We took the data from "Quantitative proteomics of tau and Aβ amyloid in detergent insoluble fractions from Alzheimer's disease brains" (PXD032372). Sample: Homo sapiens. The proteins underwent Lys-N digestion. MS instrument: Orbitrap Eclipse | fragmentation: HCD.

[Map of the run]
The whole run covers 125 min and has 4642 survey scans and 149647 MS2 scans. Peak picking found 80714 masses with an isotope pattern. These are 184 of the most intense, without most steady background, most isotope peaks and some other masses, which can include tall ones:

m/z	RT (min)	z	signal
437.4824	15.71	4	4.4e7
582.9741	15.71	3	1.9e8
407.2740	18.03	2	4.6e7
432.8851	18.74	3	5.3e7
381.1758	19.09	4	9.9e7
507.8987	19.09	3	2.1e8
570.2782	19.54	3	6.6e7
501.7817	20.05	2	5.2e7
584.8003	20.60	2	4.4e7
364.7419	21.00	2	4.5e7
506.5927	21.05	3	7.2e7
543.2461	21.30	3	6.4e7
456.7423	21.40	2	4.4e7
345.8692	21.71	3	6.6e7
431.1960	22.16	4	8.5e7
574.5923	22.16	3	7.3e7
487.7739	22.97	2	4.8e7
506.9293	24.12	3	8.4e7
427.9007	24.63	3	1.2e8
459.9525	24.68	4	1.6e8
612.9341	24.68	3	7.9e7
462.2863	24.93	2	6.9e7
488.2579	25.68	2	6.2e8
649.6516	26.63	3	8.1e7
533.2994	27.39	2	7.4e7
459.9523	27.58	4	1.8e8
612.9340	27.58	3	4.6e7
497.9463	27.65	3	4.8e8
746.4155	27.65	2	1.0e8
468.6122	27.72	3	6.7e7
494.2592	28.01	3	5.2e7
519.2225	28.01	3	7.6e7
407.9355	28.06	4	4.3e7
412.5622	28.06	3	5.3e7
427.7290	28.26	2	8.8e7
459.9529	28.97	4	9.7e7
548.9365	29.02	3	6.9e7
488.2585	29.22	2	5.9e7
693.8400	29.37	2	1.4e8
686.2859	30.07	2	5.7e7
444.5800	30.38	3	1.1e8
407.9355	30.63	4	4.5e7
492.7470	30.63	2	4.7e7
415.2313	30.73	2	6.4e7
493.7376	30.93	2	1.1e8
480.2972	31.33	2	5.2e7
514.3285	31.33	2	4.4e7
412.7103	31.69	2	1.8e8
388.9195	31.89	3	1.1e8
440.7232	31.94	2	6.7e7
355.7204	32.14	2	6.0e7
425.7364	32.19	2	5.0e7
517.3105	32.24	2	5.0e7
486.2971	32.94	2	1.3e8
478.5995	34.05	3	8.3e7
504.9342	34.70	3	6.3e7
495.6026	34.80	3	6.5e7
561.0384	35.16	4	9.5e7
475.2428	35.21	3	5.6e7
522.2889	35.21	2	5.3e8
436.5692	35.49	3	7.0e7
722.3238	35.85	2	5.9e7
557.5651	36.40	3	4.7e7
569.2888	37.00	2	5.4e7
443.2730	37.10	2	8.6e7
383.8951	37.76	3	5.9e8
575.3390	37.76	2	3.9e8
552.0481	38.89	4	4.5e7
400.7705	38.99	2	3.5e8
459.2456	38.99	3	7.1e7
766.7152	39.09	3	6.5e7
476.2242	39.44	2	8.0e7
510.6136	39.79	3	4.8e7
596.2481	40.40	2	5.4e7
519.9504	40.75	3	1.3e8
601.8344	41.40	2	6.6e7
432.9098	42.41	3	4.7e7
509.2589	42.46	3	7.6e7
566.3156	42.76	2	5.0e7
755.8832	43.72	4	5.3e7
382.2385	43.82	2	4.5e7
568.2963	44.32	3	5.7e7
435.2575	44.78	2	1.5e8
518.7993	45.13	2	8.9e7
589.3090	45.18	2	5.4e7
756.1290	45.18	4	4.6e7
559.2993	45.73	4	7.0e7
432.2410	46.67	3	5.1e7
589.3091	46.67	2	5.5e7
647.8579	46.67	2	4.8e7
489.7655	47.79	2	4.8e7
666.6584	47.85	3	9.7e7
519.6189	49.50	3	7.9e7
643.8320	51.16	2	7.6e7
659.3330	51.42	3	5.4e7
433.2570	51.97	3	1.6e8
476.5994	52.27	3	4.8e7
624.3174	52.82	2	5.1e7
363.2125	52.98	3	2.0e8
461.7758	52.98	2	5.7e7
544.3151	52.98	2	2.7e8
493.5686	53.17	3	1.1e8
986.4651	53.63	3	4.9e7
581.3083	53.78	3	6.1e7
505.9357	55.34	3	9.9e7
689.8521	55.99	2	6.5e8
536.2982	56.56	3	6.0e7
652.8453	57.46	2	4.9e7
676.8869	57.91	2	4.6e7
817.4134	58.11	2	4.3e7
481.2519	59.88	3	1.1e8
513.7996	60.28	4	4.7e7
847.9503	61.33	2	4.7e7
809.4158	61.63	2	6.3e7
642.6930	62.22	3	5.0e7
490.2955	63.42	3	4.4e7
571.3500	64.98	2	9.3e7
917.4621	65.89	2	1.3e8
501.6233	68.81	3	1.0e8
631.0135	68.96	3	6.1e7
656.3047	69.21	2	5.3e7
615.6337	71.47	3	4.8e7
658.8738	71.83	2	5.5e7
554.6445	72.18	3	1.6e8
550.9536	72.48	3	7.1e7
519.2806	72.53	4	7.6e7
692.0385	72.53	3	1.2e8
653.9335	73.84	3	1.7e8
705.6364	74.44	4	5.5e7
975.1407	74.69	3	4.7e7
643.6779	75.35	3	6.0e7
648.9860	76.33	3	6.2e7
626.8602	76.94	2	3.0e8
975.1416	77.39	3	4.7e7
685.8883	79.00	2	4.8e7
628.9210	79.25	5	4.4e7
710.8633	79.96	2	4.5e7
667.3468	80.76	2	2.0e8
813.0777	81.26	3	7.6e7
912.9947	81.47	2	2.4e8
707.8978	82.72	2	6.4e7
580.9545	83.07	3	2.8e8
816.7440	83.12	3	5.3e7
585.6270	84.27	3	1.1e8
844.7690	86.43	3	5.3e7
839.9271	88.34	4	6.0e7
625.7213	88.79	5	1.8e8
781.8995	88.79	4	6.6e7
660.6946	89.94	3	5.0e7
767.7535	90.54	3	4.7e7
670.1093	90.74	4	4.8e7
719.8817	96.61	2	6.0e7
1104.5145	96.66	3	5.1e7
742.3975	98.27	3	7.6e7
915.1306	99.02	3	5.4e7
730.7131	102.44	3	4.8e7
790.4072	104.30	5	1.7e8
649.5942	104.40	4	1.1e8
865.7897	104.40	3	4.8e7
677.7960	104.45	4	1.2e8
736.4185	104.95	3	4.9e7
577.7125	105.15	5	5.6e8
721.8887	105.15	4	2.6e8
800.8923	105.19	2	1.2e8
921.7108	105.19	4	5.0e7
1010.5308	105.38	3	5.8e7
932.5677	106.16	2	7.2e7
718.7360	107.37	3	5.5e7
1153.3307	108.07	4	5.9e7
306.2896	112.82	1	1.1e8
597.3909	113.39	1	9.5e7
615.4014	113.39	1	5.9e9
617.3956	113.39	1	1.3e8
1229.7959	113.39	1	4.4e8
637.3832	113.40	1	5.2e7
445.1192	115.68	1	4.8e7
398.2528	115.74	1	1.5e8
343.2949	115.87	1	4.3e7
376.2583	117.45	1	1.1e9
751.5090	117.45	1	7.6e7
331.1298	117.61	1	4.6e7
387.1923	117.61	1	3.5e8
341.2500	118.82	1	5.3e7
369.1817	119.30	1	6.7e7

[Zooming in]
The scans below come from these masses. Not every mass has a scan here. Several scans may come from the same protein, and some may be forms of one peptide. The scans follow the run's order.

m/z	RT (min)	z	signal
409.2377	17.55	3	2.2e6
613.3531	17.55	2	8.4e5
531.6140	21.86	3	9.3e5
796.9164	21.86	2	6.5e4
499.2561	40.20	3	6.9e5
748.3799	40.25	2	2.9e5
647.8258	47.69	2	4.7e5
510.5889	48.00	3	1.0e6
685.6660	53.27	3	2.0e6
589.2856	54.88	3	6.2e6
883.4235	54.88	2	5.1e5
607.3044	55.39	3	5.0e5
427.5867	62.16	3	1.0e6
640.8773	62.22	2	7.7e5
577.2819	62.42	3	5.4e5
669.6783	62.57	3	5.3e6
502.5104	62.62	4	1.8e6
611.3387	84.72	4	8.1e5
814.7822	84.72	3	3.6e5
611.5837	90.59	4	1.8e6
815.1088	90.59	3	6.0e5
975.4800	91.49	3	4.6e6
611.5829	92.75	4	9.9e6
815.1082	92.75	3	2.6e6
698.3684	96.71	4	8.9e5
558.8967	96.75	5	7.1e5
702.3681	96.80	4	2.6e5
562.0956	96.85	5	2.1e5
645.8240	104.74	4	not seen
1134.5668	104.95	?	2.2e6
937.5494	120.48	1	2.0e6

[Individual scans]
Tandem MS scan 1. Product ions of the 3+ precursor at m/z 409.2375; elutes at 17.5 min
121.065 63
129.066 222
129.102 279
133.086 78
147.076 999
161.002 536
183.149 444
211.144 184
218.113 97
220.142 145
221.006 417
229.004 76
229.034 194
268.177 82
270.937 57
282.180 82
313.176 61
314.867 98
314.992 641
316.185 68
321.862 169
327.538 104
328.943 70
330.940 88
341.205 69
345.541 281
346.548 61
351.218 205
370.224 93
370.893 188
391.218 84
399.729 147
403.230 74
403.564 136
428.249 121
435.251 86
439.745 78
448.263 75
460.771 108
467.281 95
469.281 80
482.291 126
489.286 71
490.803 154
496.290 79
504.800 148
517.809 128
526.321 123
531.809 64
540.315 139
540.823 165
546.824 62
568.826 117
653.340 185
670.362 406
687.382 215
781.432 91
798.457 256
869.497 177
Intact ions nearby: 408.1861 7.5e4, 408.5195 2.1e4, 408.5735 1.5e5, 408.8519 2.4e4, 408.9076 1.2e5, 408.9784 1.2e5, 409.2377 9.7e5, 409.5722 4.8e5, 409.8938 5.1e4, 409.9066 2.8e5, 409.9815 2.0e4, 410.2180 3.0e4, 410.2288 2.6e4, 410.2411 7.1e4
Top hit: KRAQGEKPLAGA
Confidence: very strong
Source protein: S-adenosylhomocysteine hydrolase-like protein 1 (AHCYL1, O43865) (or a close relative)
Assignments: 129.07 y2-H2O | 147.08 y2 | 218.11 y3 | 268.18 b2-NH3 | 282.18 internal PLA | 391.22 b7-NH3++ | 399.73 b7++ | 403.23 precursor-H2O+++ | 403.56 precursor-NH3+++ | 428.25 y5 | 439.75 b8-NH3++ | 448.26 b8++ | 496.29 b9-NH3++ | 504.80 b9++ | 531.81 b10-NH3++ | 540.32 b10++ | 568.83 b11++ | 653.34 b6-NH3 | 670.36 b6 | 781.43 b7-NH3 | 798.46 b7

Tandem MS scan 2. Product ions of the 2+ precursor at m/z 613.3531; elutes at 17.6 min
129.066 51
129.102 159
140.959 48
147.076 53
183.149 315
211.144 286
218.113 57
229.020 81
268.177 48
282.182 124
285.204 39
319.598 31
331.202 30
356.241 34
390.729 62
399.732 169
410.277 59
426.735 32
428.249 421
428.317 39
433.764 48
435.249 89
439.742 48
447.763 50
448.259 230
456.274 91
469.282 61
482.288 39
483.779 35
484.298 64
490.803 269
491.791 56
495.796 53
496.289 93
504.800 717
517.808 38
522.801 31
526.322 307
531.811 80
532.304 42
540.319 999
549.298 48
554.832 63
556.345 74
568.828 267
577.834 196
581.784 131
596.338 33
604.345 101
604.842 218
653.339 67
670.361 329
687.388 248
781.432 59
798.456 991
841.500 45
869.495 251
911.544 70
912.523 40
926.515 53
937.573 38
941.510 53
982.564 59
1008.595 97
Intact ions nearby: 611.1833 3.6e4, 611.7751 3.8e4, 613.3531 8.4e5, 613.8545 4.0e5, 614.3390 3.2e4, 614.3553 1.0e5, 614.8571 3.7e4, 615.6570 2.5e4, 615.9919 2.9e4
The same neutral mass as scan 1, at another charge and at about the same time. Shared peaks include that scan's b7++, b8++, b9++, b10++, b11++, y2, y3 and y5.
Top hit: KRAQGEKPLAGA
Confidence: very strong
Source protein: S-adenosylhomocysteine hydrolase-like protein 1 (AHCYL1, O43865) (or a close relative)
Assignments: 129.07 y2-H2O | 147.08 y2 | 183.15 internal PL-CO | 211.14 internal PL | 218.11 y3 | 268.18 b2-NH3 | 282.18 internal PLA | 285.20 b2 | 356.24 b3 | 390.73 b7-H2O++ | 399.73 b7++ | 410.28 internal KPLA | 426.74 y9-H2O++ | 428.25 y5 | 439.74 b8-NH3++ | 448.26 b8++ | 484.30 b4 | 495.80 b9-H2O++ | 496.29 b9-NH3++ | 504.80 b9++ | 531.81 b10-NH3++ | 540.32 b10++ | 556.35 y6 | 568.83 b11++ | 604.35 precursor-H2O++ | 604.84 precursor-NH3++ | 653.34 b6-NH3 | 670.36 b6 | 781.43 b7-NH3 | 798.46 b7 | 941.51 y10 | 1008.60 b9

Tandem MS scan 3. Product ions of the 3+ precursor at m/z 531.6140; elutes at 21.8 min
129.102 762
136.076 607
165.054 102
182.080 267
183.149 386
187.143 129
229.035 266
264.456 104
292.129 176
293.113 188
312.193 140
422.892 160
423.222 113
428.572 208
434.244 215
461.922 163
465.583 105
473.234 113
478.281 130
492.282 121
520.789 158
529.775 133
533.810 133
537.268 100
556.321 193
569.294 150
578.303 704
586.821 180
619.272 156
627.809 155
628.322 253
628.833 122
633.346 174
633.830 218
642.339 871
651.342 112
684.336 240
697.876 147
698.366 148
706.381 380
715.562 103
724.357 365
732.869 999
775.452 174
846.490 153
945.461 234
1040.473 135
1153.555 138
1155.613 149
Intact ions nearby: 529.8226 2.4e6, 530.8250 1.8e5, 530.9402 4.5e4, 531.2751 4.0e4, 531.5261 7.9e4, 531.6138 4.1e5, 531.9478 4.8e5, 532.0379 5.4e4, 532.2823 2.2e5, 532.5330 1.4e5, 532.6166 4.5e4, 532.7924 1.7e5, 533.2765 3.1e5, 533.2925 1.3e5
Top hit: KPITIGRHAHGDQY
Confidence: very strong
Source protein: Isocitrate dehydrogenase [NADP], mitochondrial (IDH2, P48735)
Assignments: 136.08 imm. Y | 182.08 y1 | 292.13 y2-H2O | 293.11 y2-NH3 | 312.19 internal PIT | 556.32 b10++ | 627.81 y11++ | 633.35 b12-H2O++ | 633.83 b12-NH3++ | 642.34 b12++ | 684.34 y12++ | 697.88 b13-NH3++ | 706.38 b13++ | 724.36 y13-NH3++ | 732.87 y13++ | 1040.47 y9 | 1153.56 y10

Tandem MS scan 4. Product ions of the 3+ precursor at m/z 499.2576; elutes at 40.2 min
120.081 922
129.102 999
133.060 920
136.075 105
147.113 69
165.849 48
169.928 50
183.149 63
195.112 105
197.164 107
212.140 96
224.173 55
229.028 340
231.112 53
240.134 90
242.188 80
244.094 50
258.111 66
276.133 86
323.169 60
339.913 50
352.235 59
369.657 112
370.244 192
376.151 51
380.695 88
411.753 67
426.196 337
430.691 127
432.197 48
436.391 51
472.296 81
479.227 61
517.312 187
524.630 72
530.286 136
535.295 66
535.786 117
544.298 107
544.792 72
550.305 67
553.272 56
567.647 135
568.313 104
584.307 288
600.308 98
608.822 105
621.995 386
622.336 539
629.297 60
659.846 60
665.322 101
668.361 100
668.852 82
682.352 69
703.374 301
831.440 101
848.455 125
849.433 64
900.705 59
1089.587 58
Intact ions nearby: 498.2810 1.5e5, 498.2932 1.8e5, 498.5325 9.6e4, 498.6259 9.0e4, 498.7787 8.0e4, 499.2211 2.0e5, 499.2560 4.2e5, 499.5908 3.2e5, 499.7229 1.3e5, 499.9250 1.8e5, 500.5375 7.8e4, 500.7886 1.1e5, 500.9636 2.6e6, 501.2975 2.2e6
Top hit: KIQFADQKQEFN
Confidence: very strong
Source protein: a variant or close relative of S-adenosylhomocysteine hydrolase-like protein 1 (AHCYL1, O43865)
Assignments: 120.08 imm. F | 133.06 y1 | 224.17 b2-H2O | 242.19 b2 | 352.24 b3-H2O | 370.24 b3 | 517.31 b4 | 535.30 b9-H2O++ | 535.79 b9-NH3++ | 544.30 b9++ | 600.31 b10-NH3++ | 608.82 b10++ | 665.32 y5 | 682.35 b11++ | 703.37 b6 | 831.44 b7

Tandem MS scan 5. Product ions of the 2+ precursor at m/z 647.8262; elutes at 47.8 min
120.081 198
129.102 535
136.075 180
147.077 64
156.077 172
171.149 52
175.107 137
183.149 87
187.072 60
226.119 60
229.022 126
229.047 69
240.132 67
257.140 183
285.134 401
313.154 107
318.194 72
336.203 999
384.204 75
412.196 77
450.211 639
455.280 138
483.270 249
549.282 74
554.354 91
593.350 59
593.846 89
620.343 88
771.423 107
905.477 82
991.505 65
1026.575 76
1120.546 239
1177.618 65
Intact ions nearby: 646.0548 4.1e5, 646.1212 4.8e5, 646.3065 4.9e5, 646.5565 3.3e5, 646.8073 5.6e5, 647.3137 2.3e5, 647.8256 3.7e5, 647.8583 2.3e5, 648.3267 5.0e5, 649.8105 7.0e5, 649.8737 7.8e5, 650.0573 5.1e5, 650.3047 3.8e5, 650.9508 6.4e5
Top hit: KQVVVC[Carbamidomethyl]GYGEVG
Confidence: strong
Source protein: S-adenosylhomocysteine hydrolase-like protein 1 (AHCYL1, O43865) (or a close relative)
Assignments: 136.08 imm. Y | 175.11 y2 | 240.13 b2-NH3 | 771.42 b7 | 991.51 b9 | 1120.55 b10

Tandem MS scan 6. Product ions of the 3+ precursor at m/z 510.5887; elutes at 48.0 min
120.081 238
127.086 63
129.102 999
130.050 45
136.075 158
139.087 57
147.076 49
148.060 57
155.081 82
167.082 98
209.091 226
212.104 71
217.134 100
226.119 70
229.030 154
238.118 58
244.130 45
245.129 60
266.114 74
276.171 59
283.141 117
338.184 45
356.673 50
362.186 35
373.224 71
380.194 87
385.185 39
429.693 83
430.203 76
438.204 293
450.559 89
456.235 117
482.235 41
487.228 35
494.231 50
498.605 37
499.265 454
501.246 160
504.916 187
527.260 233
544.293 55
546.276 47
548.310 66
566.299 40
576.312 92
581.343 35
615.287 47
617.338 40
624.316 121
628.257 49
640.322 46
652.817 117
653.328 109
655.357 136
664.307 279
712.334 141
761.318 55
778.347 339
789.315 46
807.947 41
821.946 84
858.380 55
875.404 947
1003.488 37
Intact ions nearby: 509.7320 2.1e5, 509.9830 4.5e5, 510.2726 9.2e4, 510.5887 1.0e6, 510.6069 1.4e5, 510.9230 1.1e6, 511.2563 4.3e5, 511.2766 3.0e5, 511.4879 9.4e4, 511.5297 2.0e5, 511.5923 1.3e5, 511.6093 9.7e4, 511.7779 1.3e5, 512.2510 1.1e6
Top hit: KN[Ammonia-loss]GPFKPNYYRY
Confidence: moderate
Source protein: S-adenosylhomocysteine hydrolase-like protein 1 (AHCYL1, O43865) (or a close relative), if the peptide is right
Assignments: 120.08 imm. F | 127.09 internal GP-CO | 136.08 imm. Y | 155.08 internal GP | 209.09 b2-NH3 | 212.10 internal PN | 217.13 internal PF-CO | 226.12 b2 | 245.13 internal PF | 266.11 b3-NH3 | 276.17 internal FK | 283.14 b3 | 338.18 y2 | 362.19 b4-H2O | 373.22 internal PFK | 380.19 b4 | 429.69 y6-NH3++ | 438.20 y6++ | 499.27 a5 | 501.25 y3 | 504.92 precursor-NH3+++ | 527.26 b5 | 624.32 y9++ | 652.82 y10++ | 655.36 b6 | 664.31 y4 | 761.32 y5-NH3 | 778.35 y5 | 858.38 y6-NH3 | 875.40 y6 | 1003.49 y7

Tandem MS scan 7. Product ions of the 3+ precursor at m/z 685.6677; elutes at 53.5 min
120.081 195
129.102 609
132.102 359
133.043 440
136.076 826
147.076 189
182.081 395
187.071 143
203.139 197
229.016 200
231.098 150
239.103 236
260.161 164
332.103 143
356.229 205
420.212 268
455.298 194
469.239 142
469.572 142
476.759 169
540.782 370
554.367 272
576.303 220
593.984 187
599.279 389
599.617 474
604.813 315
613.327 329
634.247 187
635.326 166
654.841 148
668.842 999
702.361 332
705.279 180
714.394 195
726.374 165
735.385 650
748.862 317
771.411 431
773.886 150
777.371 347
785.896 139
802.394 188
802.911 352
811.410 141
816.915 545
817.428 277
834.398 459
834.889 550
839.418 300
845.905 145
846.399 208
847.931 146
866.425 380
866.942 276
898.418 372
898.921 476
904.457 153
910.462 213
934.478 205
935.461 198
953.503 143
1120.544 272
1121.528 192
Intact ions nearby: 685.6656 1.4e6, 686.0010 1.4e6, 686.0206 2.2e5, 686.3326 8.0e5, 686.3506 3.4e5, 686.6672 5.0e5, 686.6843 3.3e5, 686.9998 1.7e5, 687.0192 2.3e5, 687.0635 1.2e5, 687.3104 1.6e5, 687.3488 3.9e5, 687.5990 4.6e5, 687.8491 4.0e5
Top hit: KQVVVC[Carbamidomethyl]GYGEVGKGC[Carbamidomethyl]C[Carbamidomethyl]AAL
Confidence: very strong
Source protein: S-adenosylhomocysteine hydrolase-like protein 1 (AHCYL1, O43865) (or a close relative)
Assignments: 120.08 b2-H2O++ | 132.10 y1 | 133.04 imm. C(cam) | 136.08 imm. Y | 203.14 y2 | 356.23 b3 | 455.30 b4 | 554.37 b5 | 714.39 b6 | 771.41 b7 | 802.39 b15-H2O++ | 934.48 b8 | 1120.54 b10

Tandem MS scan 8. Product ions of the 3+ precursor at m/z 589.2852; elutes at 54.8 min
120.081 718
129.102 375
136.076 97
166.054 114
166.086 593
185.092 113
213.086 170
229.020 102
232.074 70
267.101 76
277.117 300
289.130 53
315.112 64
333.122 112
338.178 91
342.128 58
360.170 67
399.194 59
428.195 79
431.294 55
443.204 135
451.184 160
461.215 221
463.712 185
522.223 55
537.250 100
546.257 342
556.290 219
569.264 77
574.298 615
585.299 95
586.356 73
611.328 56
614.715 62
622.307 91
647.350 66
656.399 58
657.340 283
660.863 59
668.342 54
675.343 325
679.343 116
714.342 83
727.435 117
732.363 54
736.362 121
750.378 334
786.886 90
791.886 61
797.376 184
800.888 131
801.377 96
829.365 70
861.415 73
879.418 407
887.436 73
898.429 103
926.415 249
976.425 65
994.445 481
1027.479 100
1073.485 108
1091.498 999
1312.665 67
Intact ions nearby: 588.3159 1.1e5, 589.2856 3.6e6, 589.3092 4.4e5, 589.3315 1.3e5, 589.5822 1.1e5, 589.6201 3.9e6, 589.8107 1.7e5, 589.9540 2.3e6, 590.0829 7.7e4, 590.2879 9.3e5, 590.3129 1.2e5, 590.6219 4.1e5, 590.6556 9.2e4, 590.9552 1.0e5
Top hit: KC[Carbamidomethyl]ATITPDEARVEEF
Confidence: very strong
Source protein: Isocitrate dehydrogenase [NADP], mitochondrial (IDH2, P48735)
Assignments: 120.08 imm. F | 166.09 y1 | 185.09 internal PD-CO | 213.09 internal PD | 232.07 internal C[Carbamidomethyl]A | 277.12 y2-H2O | 289.13 b2 | 315.11 internal C[Carbamidomethyl]AT-H2O | 333.12 internal C[Carbamidomethyl]AT | 338.18 b6++ | 342.13 internal PDE | 360.17 b3 | 443.20 b4-H2O | 461.22 b4 | 537.25 y9-H2O++ | 546.26 y9++ | 556.29 b5-H2O | 569.26 internal PDEAR | 574.30 b5 | 622.31 b11++ | 647.35 a6 | 657.34 b6-H2O | 675.34 b6 | 679.34 y5 | 732.36 y6-H2O | 736.36 b13++ | 750.38 y6 | 791.89 b14-H2O++ | 800.89 b14++ | 861.42 y7-H2O | 879.42 y7 | 887.44 b8 | 976.43 y8-H2O | 994.45 y8 | 1073.49 y9-H2O | 1091.50 y9
Likely also present: KEITALAPSTM[Oxidation] (2+), giving 166.05 y1 | 267.10 y2 | 451.18 y4 | 522.22 y5 | 656.40 b6 | 727.44 b7

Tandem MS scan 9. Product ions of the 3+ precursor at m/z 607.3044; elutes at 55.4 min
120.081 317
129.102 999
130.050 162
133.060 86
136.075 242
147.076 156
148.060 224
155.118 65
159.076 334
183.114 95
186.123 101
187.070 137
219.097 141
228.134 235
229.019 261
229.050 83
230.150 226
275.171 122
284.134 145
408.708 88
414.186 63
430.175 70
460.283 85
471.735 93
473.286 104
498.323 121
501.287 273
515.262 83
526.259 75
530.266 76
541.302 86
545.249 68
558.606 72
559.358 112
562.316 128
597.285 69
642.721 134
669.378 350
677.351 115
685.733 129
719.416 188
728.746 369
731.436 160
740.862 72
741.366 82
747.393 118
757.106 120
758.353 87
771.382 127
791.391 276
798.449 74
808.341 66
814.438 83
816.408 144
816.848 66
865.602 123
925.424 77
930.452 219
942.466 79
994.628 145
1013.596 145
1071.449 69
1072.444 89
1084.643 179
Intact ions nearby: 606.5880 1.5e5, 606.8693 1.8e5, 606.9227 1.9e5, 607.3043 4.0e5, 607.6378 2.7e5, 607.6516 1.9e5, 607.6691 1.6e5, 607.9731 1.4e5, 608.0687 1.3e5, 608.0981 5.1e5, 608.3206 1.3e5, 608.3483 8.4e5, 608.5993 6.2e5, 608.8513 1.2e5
Top hit: KLC[Carbamidomethyl]VPAM[Oxidation]NVNDSVTKQ
Confidence: very strong
Source protein: S-adenosylhomocysteine hydrolase-like protein 1 (AHCYL1, O43865) (or a close relative)
Assignments: 130.05 y1-NH3 | 147.08 y1 | 275.17 y2 | 408.71 b7++ | 430.18 internal PAM[Oxidation]N | 501.29 b4 | 515.26 b9++ | 562.32 y5 | 669.38 b6 | 677.35 y6 | 791.39 y7 | 816.41 b7 | 930.45 b8

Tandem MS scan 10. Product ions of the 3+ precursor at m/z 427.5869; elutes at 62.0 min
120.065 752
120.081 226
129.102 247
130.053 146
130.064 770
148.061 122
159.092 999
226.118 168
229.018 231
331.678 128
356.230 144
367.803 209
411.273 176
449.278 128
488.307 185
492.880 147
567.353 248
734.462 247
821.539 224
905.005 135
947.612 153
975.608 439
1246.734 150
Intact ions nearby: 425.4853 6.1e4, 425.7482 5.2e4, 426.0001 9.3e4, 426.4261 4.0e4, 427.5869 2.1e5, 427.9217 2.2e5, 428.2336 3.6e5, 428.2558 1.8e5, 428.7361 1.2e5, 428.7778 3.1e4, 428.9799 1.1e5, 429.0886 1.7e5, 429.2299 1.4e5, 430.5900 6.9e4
Top hit: KNIPRLVPGWT
Confidence: strong
Source protein: Isocitrate dehydrogenase [NADP], mitochondrial (IDH2, P48735)
Assignments: 120.07 y1 | 159.09 imm. W | 226.12 b2-NH3 | 356.23 b3 | 411.27 b7++ | 488.31 b9++ | 821.54 b7 | 947.61 a9 | 975.61 b9

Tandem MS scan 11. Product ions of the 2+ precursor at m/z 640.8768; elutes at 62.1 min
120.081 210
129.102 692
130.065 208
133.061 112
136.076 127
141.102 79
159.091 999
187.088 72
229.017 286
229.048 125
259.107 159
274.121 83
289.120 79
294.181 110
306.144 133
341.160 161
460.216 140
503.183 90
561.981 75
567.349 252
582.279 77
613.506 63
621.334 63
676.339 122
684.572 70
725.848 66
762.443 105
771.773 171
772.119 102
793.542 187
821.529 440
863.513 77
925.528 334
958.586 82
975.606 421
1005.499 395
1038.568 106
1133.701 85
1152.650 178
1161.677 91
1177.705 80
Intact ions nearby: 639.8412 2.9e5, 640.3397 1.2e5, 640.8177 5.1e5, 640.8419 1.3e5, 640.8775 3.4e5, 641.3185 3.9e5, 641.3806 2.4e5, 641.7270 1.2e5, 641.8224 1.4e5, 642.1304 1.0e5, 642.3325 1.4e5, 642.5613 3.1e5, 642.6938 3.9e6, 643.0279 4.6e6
Top hit: KNIPRLVPGWT
Confidence: very strong
Source protein: Isocitrate dehydrogenase [NADP], mitochondrial (IDH2, P48735)
Assignments: 159.09 imm. W | 306.14 y2 | 341.16 internal PGW | 460.22 y4 | 793.54 a7 | 821.53 b7 | 925.53 y8 | 958.59 b9-NH3 | 975.61 b9 | 1152.65 y10 | 1161.68 b10

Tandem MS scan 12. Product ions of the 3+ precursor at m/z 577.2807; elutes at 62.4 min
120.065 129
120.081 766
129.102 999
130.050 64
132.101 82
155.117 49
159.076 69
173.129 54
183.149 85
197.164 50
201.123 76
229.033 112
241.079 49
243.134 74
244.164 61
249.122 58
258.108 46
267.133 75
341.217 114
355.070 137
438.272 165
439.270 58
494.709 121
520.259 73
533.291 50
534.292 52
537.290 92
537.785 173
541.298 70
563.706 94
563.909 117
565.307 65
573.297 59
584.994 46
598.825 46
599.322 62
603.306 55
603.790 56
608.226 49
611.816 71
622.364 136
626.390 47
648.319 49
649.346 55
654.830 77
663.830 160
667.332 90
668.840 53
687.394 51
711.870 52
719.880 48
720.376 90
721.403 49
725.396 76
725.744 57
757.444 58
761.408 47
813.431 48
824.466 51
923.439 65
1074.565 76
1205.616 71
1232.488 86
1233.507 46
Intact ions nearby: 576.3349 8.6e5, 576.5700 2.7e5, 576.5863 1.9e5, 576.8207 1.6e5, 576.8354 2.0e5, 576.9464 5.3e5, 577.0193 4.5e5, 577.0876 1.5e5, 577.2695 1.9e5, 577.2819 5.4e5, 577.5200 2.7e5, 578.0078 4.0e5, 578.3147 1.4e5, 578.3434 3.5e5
Top hit: KKQIQFADDMQEFT at M+1
Confidence: very strong
Source protein: S-adenosylhomocysteine hydrolase-like protein 1 (AHCYL1, O43865)
Assignments: 120.07 y1 | 120.08 imm. F | 129.10 b2++ | 249.12 y2-H2O | 267.13 y2 | 537.79 b9++ | 603.31 b10++ | 626.39 b5 | 667.33 b11++ | 1074.57 b9 | 1205.62 b10

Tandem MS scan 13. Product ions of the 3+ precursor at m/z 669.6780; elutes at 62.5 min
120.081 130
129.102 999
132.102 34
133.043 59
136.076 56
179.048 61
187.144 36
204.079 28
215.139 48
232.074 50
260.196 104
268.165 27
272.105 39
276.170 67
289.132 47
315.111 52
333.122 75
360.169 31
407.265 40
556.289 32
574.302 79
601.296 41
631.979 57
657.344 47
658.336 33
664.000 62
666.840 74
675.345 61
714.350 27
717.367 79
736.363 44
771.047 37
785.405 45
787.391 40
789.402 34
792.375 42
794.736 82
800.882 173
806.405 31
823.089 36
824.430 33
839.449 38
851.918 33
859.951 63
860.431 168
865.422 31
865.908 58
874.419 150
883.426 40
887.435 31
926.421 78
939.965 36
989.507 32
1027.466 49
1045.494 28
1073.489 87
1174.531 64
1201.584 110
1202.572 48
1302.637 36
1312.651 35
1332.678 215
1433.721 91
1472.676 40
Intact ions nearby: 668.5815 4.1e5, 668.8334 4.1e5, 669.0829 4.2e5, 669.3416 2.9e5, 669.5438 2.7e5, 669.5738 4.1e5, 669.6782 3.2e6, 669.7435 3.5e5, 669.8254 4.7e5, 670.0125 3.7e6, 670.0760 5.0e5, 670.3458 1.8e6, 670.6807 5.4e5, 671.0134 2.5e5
Compared with scan 8, the neutral mass is about 241.18 Da heavier. Shared peaks include that scan's b2, b3, b5, b6, b8, b13++ and b14++. Moved by the same mass, divided by the ion's charge: that scan's y1 to 407.27 (y3 here), y9 to 1332.68 (y11 here), y9++ to 666.84 (y11++ here).
Top hit: KC[Carbamidomethyl]ATITPDEARVEEFKL
Confidence: very strong
Source protein: Isocitrate dehydrogenase [NADP], mitochondrial (IDH2, P48735)
Assignments: 120.08 imm. F | 132.10 y1 | 133.04 imm. C(cam) | 260.20 y2 | 272.11 b2-NH3 | 289.13 b2 | 315.11 internal C[Carbamidomethyl]AT-H2O | 333.12 internal C[Carbamidomethyl]AT | 360.17 b3 | 407.27 y3 | 556.29 b5-H2O | 574.30 b5 | 657.34 b6-H2O | 664.00 precursor-NH3+++ | 666.84 y11++ | 675.35 b6 | 717.37 y12++ | 736.36 b13++ | 792.38 b14-NH3++ | 800.88 b14++ | 824.43 y14++ | 859.95 y15++ | 865.91 b15-NH3++ | 874.42 b15++ | 887.44 b8 | 939.97 y16++ | 1332.68 y11 | 1433.72 y12

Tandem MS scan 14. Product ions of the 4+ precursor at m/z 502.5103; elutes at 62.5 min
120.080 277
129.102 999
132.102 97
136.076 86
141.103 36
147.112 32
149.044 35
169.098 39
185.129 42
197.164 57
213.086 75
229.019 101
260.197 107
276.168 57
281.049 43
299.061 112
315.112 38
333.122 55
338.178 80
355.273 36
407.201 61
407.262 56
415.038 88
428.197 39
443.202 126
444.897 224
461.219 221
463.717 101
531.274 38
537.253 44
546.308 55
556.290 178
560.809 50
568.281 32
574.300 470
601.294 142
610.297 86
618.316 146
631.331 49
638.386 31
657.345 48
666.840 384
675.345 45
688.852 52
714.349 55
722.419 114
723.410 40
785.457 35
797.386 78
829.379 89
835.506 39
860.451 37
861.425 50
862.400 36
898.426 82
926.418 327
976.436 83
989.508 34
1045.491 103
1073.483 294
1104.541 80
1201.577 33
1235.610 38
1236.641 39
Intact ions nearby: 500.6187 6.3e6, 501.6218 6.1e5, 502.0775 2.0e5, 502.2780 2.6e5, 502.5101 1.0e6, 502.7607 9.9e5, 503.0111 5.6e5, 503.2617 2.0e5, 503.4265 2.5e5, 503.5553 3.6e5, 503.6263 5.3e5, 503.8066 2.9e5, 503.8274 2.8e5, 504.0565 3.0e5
The same neutral mass as scan 13, in a different charge state and at about the same time. Recurring here: scan 13's b5, b6, y1, y2, y3 and y11++.
Top hit: KC[Carbamidomethyl]ATITPDEARVEEFKL
Confidence: very strong
Source protein: Isocitrate dehydrogenase [NADP], mitochondrial (IDH2, P48735)
Assignments: 120.08 imm. F | 132.10 y1 | 260.20 y2 | 315.11 internal C[Carbamidomethyl]AT-H2O | 333.12 internal C[Carbamidomethyl]AT | 338.18 b6++ | 407.26 y3 | 443.20 b4-H2O | 444.90 y11+++ | 461.22 b4 | 546.31 a5 | 556.29 b5-H2O | 560.81 y9++ | 574.30 b5 | 618.32 y10++ | 657.35 b6-H2O | 666.84 y11++ | 675.35 b6 | 1235.61 y10

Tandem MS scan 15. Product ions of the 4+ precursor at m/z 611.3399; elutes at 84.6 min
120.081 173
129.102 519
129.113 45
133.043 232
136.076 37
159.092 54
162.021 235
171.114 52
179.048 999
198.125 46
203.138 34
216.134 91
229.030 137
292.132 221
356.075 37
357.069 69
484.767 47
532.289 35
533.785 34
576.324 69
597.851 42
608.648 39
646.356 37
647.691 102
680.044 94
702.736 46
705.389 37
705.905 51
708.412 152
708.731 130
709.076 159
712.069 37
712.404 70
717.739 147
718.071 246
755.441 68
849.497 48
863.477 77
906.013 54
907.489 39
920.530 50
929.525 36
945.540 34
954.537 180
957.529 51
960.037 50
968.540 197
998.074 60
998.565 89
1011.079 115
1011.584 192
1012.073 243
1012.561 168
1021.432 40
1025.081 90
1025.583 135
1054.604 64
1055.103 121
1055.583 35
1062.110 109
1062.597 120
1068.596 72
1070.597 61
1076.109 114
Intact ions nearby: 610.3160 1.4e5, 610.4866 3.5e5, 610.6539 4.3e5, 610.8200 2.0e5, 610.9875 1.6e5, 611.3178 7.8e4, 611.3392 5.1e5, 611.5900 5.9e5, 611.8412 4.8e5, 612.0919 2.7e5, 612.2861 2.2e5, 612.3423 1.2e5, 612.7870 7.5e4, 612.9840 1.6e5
Top hit: KSPNGTIRNILGGTVFREPIIC[Carbamidomethyl]
Confidence: strong
Source protein: Isocitrate dehydrogenase [NADP], mitochondrial (IDH2, P48735)
Assignments: 120.08 imm. F | 129.11 imm. R | 133.04 imm. C(cam) | 179.05 y1 | 198.13 b2-H2O | 216.13 b2 | 292.13 y2 | 484.77 b9++ | 532.29 internal VFRE | 597.85 b11++ | 646.36 b13-NH3++ | 647.69 b18+++ | 680.04 b19+++ | 705.39 b14++ | 717.74 b20+++ | 718.07 b20+++ isotope | 755.44 b21+++ | 920.53 y16-H2O++ | 929.53 y16++ | 968.54 b9 | 1076.11 b20++

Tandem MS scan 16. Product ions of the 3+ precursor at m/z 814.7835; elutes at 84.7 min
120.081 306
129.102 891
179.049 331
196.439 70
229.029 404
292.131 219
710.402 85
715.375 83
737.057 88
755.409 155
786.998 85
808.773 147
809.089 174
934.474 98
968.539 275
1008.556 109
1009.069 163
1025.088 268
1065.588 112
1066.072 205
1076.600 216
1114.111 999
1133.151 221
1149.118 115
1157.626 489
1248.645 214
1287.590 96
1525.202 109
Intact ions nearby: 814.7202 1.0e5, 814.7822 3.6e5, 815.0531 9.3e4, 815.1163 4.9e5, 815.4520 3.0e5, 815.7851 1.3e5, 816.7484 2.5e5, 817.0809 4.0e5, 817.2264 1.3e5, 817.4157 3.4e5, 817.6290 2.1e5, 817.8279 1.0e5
Same neutral mass as scan 15, at another charge and at about the same time. Recurring here: scan 15's b9, y1 and y2.
Top hit: KSPNGTIRNILGGTVFREPIIC[Carbamidomethyl]
Confidence: strong
Source protein: Isocitrate dehydrogenase [NADP], mitochondrial (IDH2, P48735)
Assignments: 120.08 imm. F | 179.05 y1 | 292.13 y2 | 808.77 precursor-H2O+++ | 809.09 precursor-NH3+++ | 934.47 y7 | 968.54 b9 | 1008.56 y18++ | 1065.59 y19++ | 1114.11 y20++ | 1149.12 y21-NH3++ | 1157.63 y21++ | 1248.65 y11

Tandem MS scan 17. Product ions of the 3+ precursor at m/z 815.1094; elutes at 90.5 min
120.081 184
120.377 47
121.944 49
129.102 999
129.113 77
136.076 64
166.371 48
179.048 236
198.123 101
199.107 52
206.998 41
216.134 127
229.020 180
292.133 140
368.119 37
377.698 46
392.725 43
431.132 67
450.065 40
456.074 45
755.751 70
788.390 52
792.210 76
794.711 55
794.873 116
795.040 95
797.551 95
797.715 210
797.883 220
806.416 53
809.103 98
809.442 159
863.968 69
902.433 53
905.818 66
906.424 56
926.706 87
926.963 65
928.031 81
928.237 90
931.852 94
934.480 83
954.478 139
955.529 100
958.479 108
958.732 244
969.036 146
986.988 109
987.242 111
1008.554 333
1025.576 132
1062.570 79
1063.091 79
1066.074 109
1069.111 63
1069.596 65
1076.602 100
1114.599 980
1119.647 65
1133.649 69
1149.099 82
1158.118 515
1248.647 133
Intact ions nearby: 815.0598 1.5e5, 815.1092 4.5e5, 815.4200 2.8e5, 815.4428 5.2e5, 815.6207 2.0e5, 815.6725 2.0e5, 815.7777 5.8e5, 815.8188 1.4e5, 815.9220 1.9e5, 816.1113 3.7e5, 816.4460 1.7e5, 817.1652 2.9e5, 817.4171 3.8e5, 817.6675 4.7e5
Against scan 15, the neutral mass is about 0.98 Da heavier. The peaks in common include that scan's b2, y1 and y2. Shifted by that mass, divided by the ion's charge: that scan's b20++ to 1076.60.
Top hit: KSPN[Deamidated]GTIRNILGGTVFREPIIC[Carbamidomethyl]
Confidence: strong
Source protein: Isocitrate dehydrogenase [NADP], mitochondrial (IDH2, P48735)
Assignments: 120.08 imm. F | 129.11 imm. R | 179.05 y1 | 198.12 b2-H2O | 199.11 b2-NH3 | 216.13 b2 | 292.13 y2 | 809.10 precursor-H2O+++ | 809.44 precursor-NH3+++ | 863.97 y15-H2O++ | 934.48 y7 | 1008.55 y18++ | 1066.07 y19++ | 1076.60 b20++ | 1114.60 y20++ | 1149.10 y21-H2O++ | 1158.12 y21++ | 1248.65 y11

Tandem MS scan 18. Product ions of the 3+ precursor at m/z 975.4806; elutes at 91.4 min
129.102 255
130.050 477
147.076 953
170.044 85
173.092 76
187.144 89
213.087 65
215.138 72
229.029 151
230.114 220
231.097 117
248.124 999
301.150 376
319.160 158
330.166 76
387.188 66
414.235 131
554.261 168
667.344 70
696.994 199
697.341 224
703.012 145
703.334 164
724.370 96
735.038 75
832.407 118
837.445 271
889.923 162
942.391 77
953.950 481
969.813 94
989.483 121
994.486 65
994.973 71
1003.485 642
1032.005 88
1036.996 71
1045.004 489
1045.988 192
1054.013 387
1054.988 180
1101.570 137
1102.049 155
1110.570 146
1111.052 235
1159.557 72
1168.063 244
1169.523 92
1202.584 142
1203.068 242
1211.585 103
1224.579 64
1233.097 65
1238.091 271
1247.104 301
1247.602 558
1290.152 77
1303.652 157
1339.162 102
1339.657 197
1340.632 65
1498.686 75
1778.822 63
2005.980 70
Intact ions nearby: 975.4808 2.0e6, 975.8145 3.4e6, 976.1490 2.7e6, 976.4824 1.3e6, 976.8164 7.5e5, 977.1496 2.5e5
Top hit: KYFDLGLPNRDQTDDQVTIDSALATQ
Confidence: very strong
Source protein: Isocitrate dehydrogenase [NADP], mitochondrial (IDH2, P48735)
Assignments: 130.05 y1-NH3 | 147.08 y1 | 173.09 internal AT | 187.14 internal TI-CO | 215.14 internal TI | 230.11 y2-H2O | 231.10 y2-NH3 | 248.12 y2 | 301.15 y3-H2O | 319.16 y3 | 330.17 internal TID | 387.19 internal IDSA | 414.24 y4-H2O | 554.26 b4 | 667.34 b5 | 724.37 b6 | 832.41 b14++ | 837.45 b7 | 889.92 b15++ | 953.95 b16++ | 969.81 precursor-NH3+++ | 994.49 b17-H2O++ | 994.97 b17-NH3++ | 1003.49 b17++ | 1045.00 b18-H2O++ | 1054.01 b18++ | 1102.05 b19-NH3++ | 1110.57 b19++ | 1159.56 b20-NH3++ | 1168.06 b20++ | 1202.58 b21-H2O++ | 1203.07 b21-NH3++ | 1211.59 b21++ | 1238.09 b22-H2O++ | 1247.10 b22++ | 1247.60 b22++ isotope | 1303.65 b23++ | 1339.16 b24++ | 1339.66 b24++ isotope | 1778.82 b15 | 2005.98 b17

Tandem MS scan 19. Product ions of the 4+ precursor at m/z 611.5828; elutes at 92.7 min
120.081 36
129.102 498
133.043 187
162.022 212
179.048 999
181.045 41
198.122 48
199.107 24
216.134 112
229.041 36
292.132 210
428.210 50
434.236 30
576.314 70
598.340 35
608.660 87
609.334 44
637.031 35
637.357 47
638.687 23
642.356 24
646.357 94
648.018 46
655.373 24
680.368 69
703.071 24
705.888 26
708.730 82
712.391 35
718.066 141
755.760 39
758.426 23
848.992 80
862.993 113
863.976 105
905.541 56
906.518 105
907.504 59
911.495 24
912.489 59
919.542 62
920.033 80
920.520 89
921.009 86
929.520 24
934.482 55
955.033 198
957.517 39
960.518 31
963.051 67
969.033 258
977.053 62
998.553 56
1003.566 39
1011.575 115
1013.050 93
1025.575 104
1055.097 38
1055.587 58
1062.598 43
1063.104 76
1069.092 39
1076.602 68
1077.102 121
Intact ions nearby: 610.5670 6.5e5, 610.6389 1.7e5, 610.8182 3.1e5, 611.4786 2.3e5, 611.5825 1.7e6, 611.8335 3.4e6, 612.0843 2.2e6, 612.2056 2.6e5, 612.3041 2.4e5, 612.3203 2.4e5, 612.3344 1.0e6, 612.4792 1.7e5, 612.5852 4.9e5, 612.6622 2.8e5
The same neutral mass as scan 17, at another charge, but 2 min later. Recurring here: that scan's b2, b20++, y1, y2 and y7.
Top hit: KSPN[Deamidated]GTIRNILGGTVFREPIIC[Carbamidomethyl]
Confidence: strong
Source protein: Isocitrate dehydrogenase [NADP], mitochondrial (IDH2, P48735)
Assignments: 120.08 imm. F | 133.04 imm. C(cam) | 179.05 y1 | 198.12 b2-H2O | 199.11 b2-NH3 | 216.13 b2 | 292.13 y2 | 428.21 b4 | 598.34 b11++ | 646.36 b13-H2O++ | 648.02 b18+++ | 680.37 b19+++ | 705.89 b14++ | 718.07 b20+++ | 755.76 b21+++ | 863.98 y15-H2O++ | 920.52 y16-H2O++ | 921.01 y16-NH3++ | 929.52 y16++ | 934.48 y7 | 1076.60 b20++ | 1077.10 b20++ isotope

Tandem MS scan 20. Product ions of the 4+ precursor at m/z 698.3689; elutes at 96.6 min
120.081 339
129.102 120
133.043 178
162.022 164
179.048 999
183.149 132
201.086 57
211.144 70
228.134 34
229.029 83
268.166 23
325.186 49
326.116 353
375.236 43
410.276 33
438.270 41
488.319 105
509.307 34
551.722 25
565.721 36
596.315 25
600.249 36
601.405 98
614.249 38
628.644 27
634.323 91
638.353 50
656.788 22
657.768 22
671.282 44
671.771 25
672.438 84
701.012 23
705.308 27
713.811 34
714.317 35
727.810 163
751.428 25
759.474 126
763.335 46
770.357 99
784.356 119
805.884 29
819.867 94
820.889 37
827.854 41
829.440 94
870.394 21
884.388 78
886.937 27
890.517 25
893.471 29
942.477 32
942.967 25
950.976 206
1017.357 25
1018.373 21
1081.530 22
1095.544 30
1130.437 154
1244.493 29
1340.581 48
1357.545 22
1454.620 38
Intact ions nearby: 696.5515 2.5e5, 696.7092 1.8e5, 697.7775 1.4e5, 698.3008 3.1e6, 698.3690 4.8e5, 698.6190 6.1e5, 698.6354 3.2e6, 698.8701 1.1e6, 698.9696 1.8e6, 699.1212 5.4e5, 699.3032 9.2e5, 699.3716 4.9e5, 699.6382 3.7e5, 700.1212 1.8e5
Top hit: KQAEFGRREIEIAEQDMSALISLR
Confidence: strong
Source protein: S-adenosylhomocysteine hydrolase-like protein 1 (AHCYL1, O43865)
Assignments: 120.08 b2-H2O++ | 325.19 b8+++ | 375.24 y3 | 488.32 y4 | 601.41 y5 | 634.32 b16+++ | 672.44 y6 | 759.47 y7 | 829.44 b14++ | 890.52 y8 | 893.47 b15++ | 942.48 b16-NH3++ | 950.98 b16++ | 1095.54 b19++

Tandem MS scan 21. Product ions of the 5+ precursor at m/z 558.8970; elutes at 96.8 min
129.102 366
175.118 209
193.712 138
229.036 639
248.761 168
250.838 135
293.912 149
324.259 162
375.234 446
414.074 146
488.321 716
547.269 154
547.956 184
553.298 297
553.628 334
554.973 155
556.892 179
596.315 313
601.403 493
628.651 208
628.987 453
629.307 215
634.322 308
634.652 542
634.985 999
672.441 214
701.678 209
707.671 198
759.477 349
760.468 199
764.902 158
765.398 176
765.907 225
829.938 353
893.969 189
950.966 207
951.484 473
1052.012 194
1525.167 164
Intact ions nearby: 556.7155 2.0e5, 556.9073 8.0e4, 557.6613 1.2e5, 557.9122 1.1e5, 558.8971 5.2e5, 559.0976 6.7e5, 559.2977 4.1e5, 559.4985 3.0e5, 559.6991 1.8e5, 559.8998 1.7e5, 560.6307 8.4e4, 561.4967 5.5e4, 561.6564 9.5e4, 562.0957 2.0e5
The same neutral mass as scan 20, at another charge and at about the same time. Shared peaks include that scan's b16++, b16+++, y3, y4, y5, y6 and y7.
Top hit: KQAEFGRREIEIAEQDMSALISLR
Confidence: strong
Source protein: S-adenosylhomocysteine hydrolase-like protein 1 (AHCYL1, O43865)
Assignments: 175.12 y1 | 375.23 y3 | 488.32 y4 | 553.30 b14+++ | 553.63 b14+++ isotope | 601.40 y5 | 634.32 b16+++ | 634.65 b16+++ isotope | 634.99 b16+++ 2nd isotope | 672.44 y6 | 759.48 y7 | 764.90 b13++ | 765.40 b13++ isotope | 950.97 b16++

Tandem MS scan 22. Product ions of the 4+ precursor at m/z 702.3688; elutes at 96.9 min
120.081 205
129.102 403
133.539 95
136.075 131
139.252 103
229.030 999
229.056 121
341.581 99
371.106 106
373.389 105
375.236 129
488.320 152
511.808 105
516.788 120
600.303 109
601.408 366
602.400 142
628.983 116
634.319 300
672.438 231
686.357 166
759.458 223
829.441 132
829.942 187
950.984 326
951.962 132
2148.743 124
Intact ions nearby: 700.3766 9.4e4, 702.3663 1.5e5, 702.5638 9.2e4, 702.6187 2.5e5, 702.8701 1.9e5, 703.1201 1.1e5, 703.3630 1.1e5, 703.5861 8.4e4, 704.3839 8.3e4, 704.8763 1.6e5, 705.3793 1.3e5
Compared with scan 21, the neutral mass is about 16.00 Da heavier. Shared peaks include that scan's b16++, b16+++, y3, y4, y5 and y6.
Top hit: KQAEFGRREIEIAEQDM[Oxidation]SALISLR
Confidence: strong
Source protein: S-adenosylhomocysteine hydrolase-like protein 1 (AHCYL1, O43865)
Assignments: 120.08 b2-H2O++ | 375.24 y3 | 488.32 y4 | 601.41 y5 | 634.32 b16+++ | 672.44 y6 | 759.46 y7 | 829.44 b14++ | 829.94 b14++ isotope | 950.98 b16++

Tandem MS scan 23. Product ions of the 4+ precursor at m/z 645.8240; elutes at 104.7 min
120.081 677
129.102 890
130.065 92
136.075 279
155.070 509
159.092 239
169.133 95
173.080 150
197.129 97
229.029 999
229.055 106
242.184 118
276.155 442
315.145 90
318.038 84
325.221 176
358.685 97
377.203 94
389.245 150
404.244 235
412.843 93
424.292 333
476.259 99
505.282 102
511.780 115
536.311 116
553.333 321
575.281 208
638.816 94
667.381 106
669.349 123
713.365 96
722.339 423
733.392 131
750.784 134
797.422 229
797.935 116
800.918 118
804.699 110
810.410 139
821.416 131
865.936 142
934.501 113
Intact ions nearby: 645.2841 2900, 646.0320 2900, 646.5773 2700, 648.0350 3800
Top hit: KPVVEM[Oxidation]DGDEMTRIIWQFIKE
Confidence: moderate
Not ruled out: KPVVEMDGDEM[Oxidation]TRIIWQFIKE - very weak
Source protein: Isocitrate dehydrogenase [NADP], mitochondrial (IDH2, P48735)
Assignments for the leading candidate: 120.08 imm. F | 159.09 imm. W | 276.16 y2 | 325.22 b3 | 389.25 y3 | 424.29 b4 | 536.31 y4 | 553.33 b5 | 667.38 y10++ | 797.42 y12++ | 865.94 b15++

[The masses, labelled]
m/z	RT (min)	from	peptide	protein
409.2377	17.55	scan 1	KRAQGEKPLAGA	AHCYL1 (or a close relative)
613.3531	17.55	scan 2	KRAQGEKPLAGA	AHCYL1 (or a close relative)
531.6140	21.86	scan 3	KPITIGRHAHGDQY	IDH2
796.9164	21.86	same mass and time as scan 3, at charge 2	KPITIGRHAHGDQY	IDH2
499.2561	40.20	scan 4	KIQFADQKQEFN	a variant or close relative of AHCYL1
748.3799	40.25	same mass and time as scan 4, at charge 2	KIQFADQKQEFN	a variant or close relative of AHCYL1
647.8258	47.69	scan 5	KQVVVC[Carbamidomethyl]GYGEVG	AHCYL1 (or a close relative)
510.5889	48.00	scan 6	KN[Ammonia-loss]GPFKPNYYRY (uncertain)	AHCYL1 (or a close relative), if the peptide is right
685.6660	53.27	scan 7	KQVVVC[Carbamidomethyl]GYGEVGKGC[Carbamidomethyl]C[Carbamidomethyl]AAL	AHCYL1 (or a close relative)
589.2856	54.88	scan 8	KC[Carbamidomethyl]ATITPDEARVEEF	IDH2
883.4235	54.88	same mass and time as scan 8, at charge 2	KC[Carbamidomethyl]ATITPDEARVEEF	IDH2
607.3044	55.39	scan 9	KLC[Carbamidomethyl]VPAM[Oxidation]NVNDSVTKQ	AHCYL1 (or a close relative)
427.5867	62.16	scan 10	KNIPRLVPGWT	IDH2
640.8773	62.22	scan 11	KNIPRLVPGWT	IDH2
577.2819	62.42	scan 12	KKQIQFADDMQEFT at M+1	AHCYL1
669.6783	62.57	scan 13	KC[Carbamidomethyl]ATITPDEARVEEFKL	IDH2
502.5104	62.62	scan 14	KC[Carbamidomethyl]ATITPDEARVEEFKL	IDH2
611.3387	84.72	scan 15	KSPNGTIRNILGGTVFREPIIC[Carbamidomethyl]	IDH2
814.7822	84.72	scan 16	KSPNGTIRNILGGTVFREPIIC[Carbamidomethyl]	IDH2
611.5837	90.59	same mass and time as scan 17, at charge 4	KSPN[Deamidated]GTIRNILGGTVFREPIIC[Carbamidomethyl]	IDH2
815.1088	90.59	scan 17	KSPN[Deamidated]GTIRNILGGTVFREPIIC[Carbamidomethyl]	IDH2
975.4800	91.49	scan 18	KYFDLGLPNRDQTDDQVTIDSALATQ	IDH2
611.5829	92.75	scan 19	KSPN[Deamidated]GTIRNILGGTVFREPIIC[Carbamidomethyl]	IDH2
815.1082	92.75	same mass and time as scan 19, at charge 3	KSPN[Deamidated]GTIRNILGGTVFREPIIC[Carbamidomethyl]	IDH2
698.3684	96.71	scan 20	KQAEFGRREIEIAEQDMSALISLR	AHCYL1
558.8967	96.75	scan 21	KQAEFGRREIEIAEQDMSALISLR	AHCYL1
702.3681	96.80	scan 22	KQAEFGRREIEIAEQDM[Oxidation]SALISLR	AHCYL1
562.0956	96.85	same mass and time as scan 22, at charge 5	KQAEFGRREIEIAEQDM[Oxidation]SALISLR	AHCYL1
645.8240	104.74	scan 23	KPVVEM[Oxidation]DGDEMTRIIWQFIKE (site uncertain)	IDH2
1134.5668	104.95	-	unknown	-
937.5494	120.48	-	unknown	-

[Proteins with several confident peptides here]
- Scans 1, 2, 4, 5, 7, 9, 12, 20, 21 and 22: 7 peptides of S-adenosylhomocysteine hydrolase-like protein 1 (AHCYL1, O43865) or of its close relatives. Scan 6 may belong here too.
- Scans 3, 8, 10, 11, 13, 14, 15, 16, 17, 18, 19 and 23: 7 peptides of Isocitrate dehydrogenase [NADP], mitochondrial (IDH2, P48735). These scans cover residues 48-68, 80-105, 112-128 and 133-179 of its 452 residues.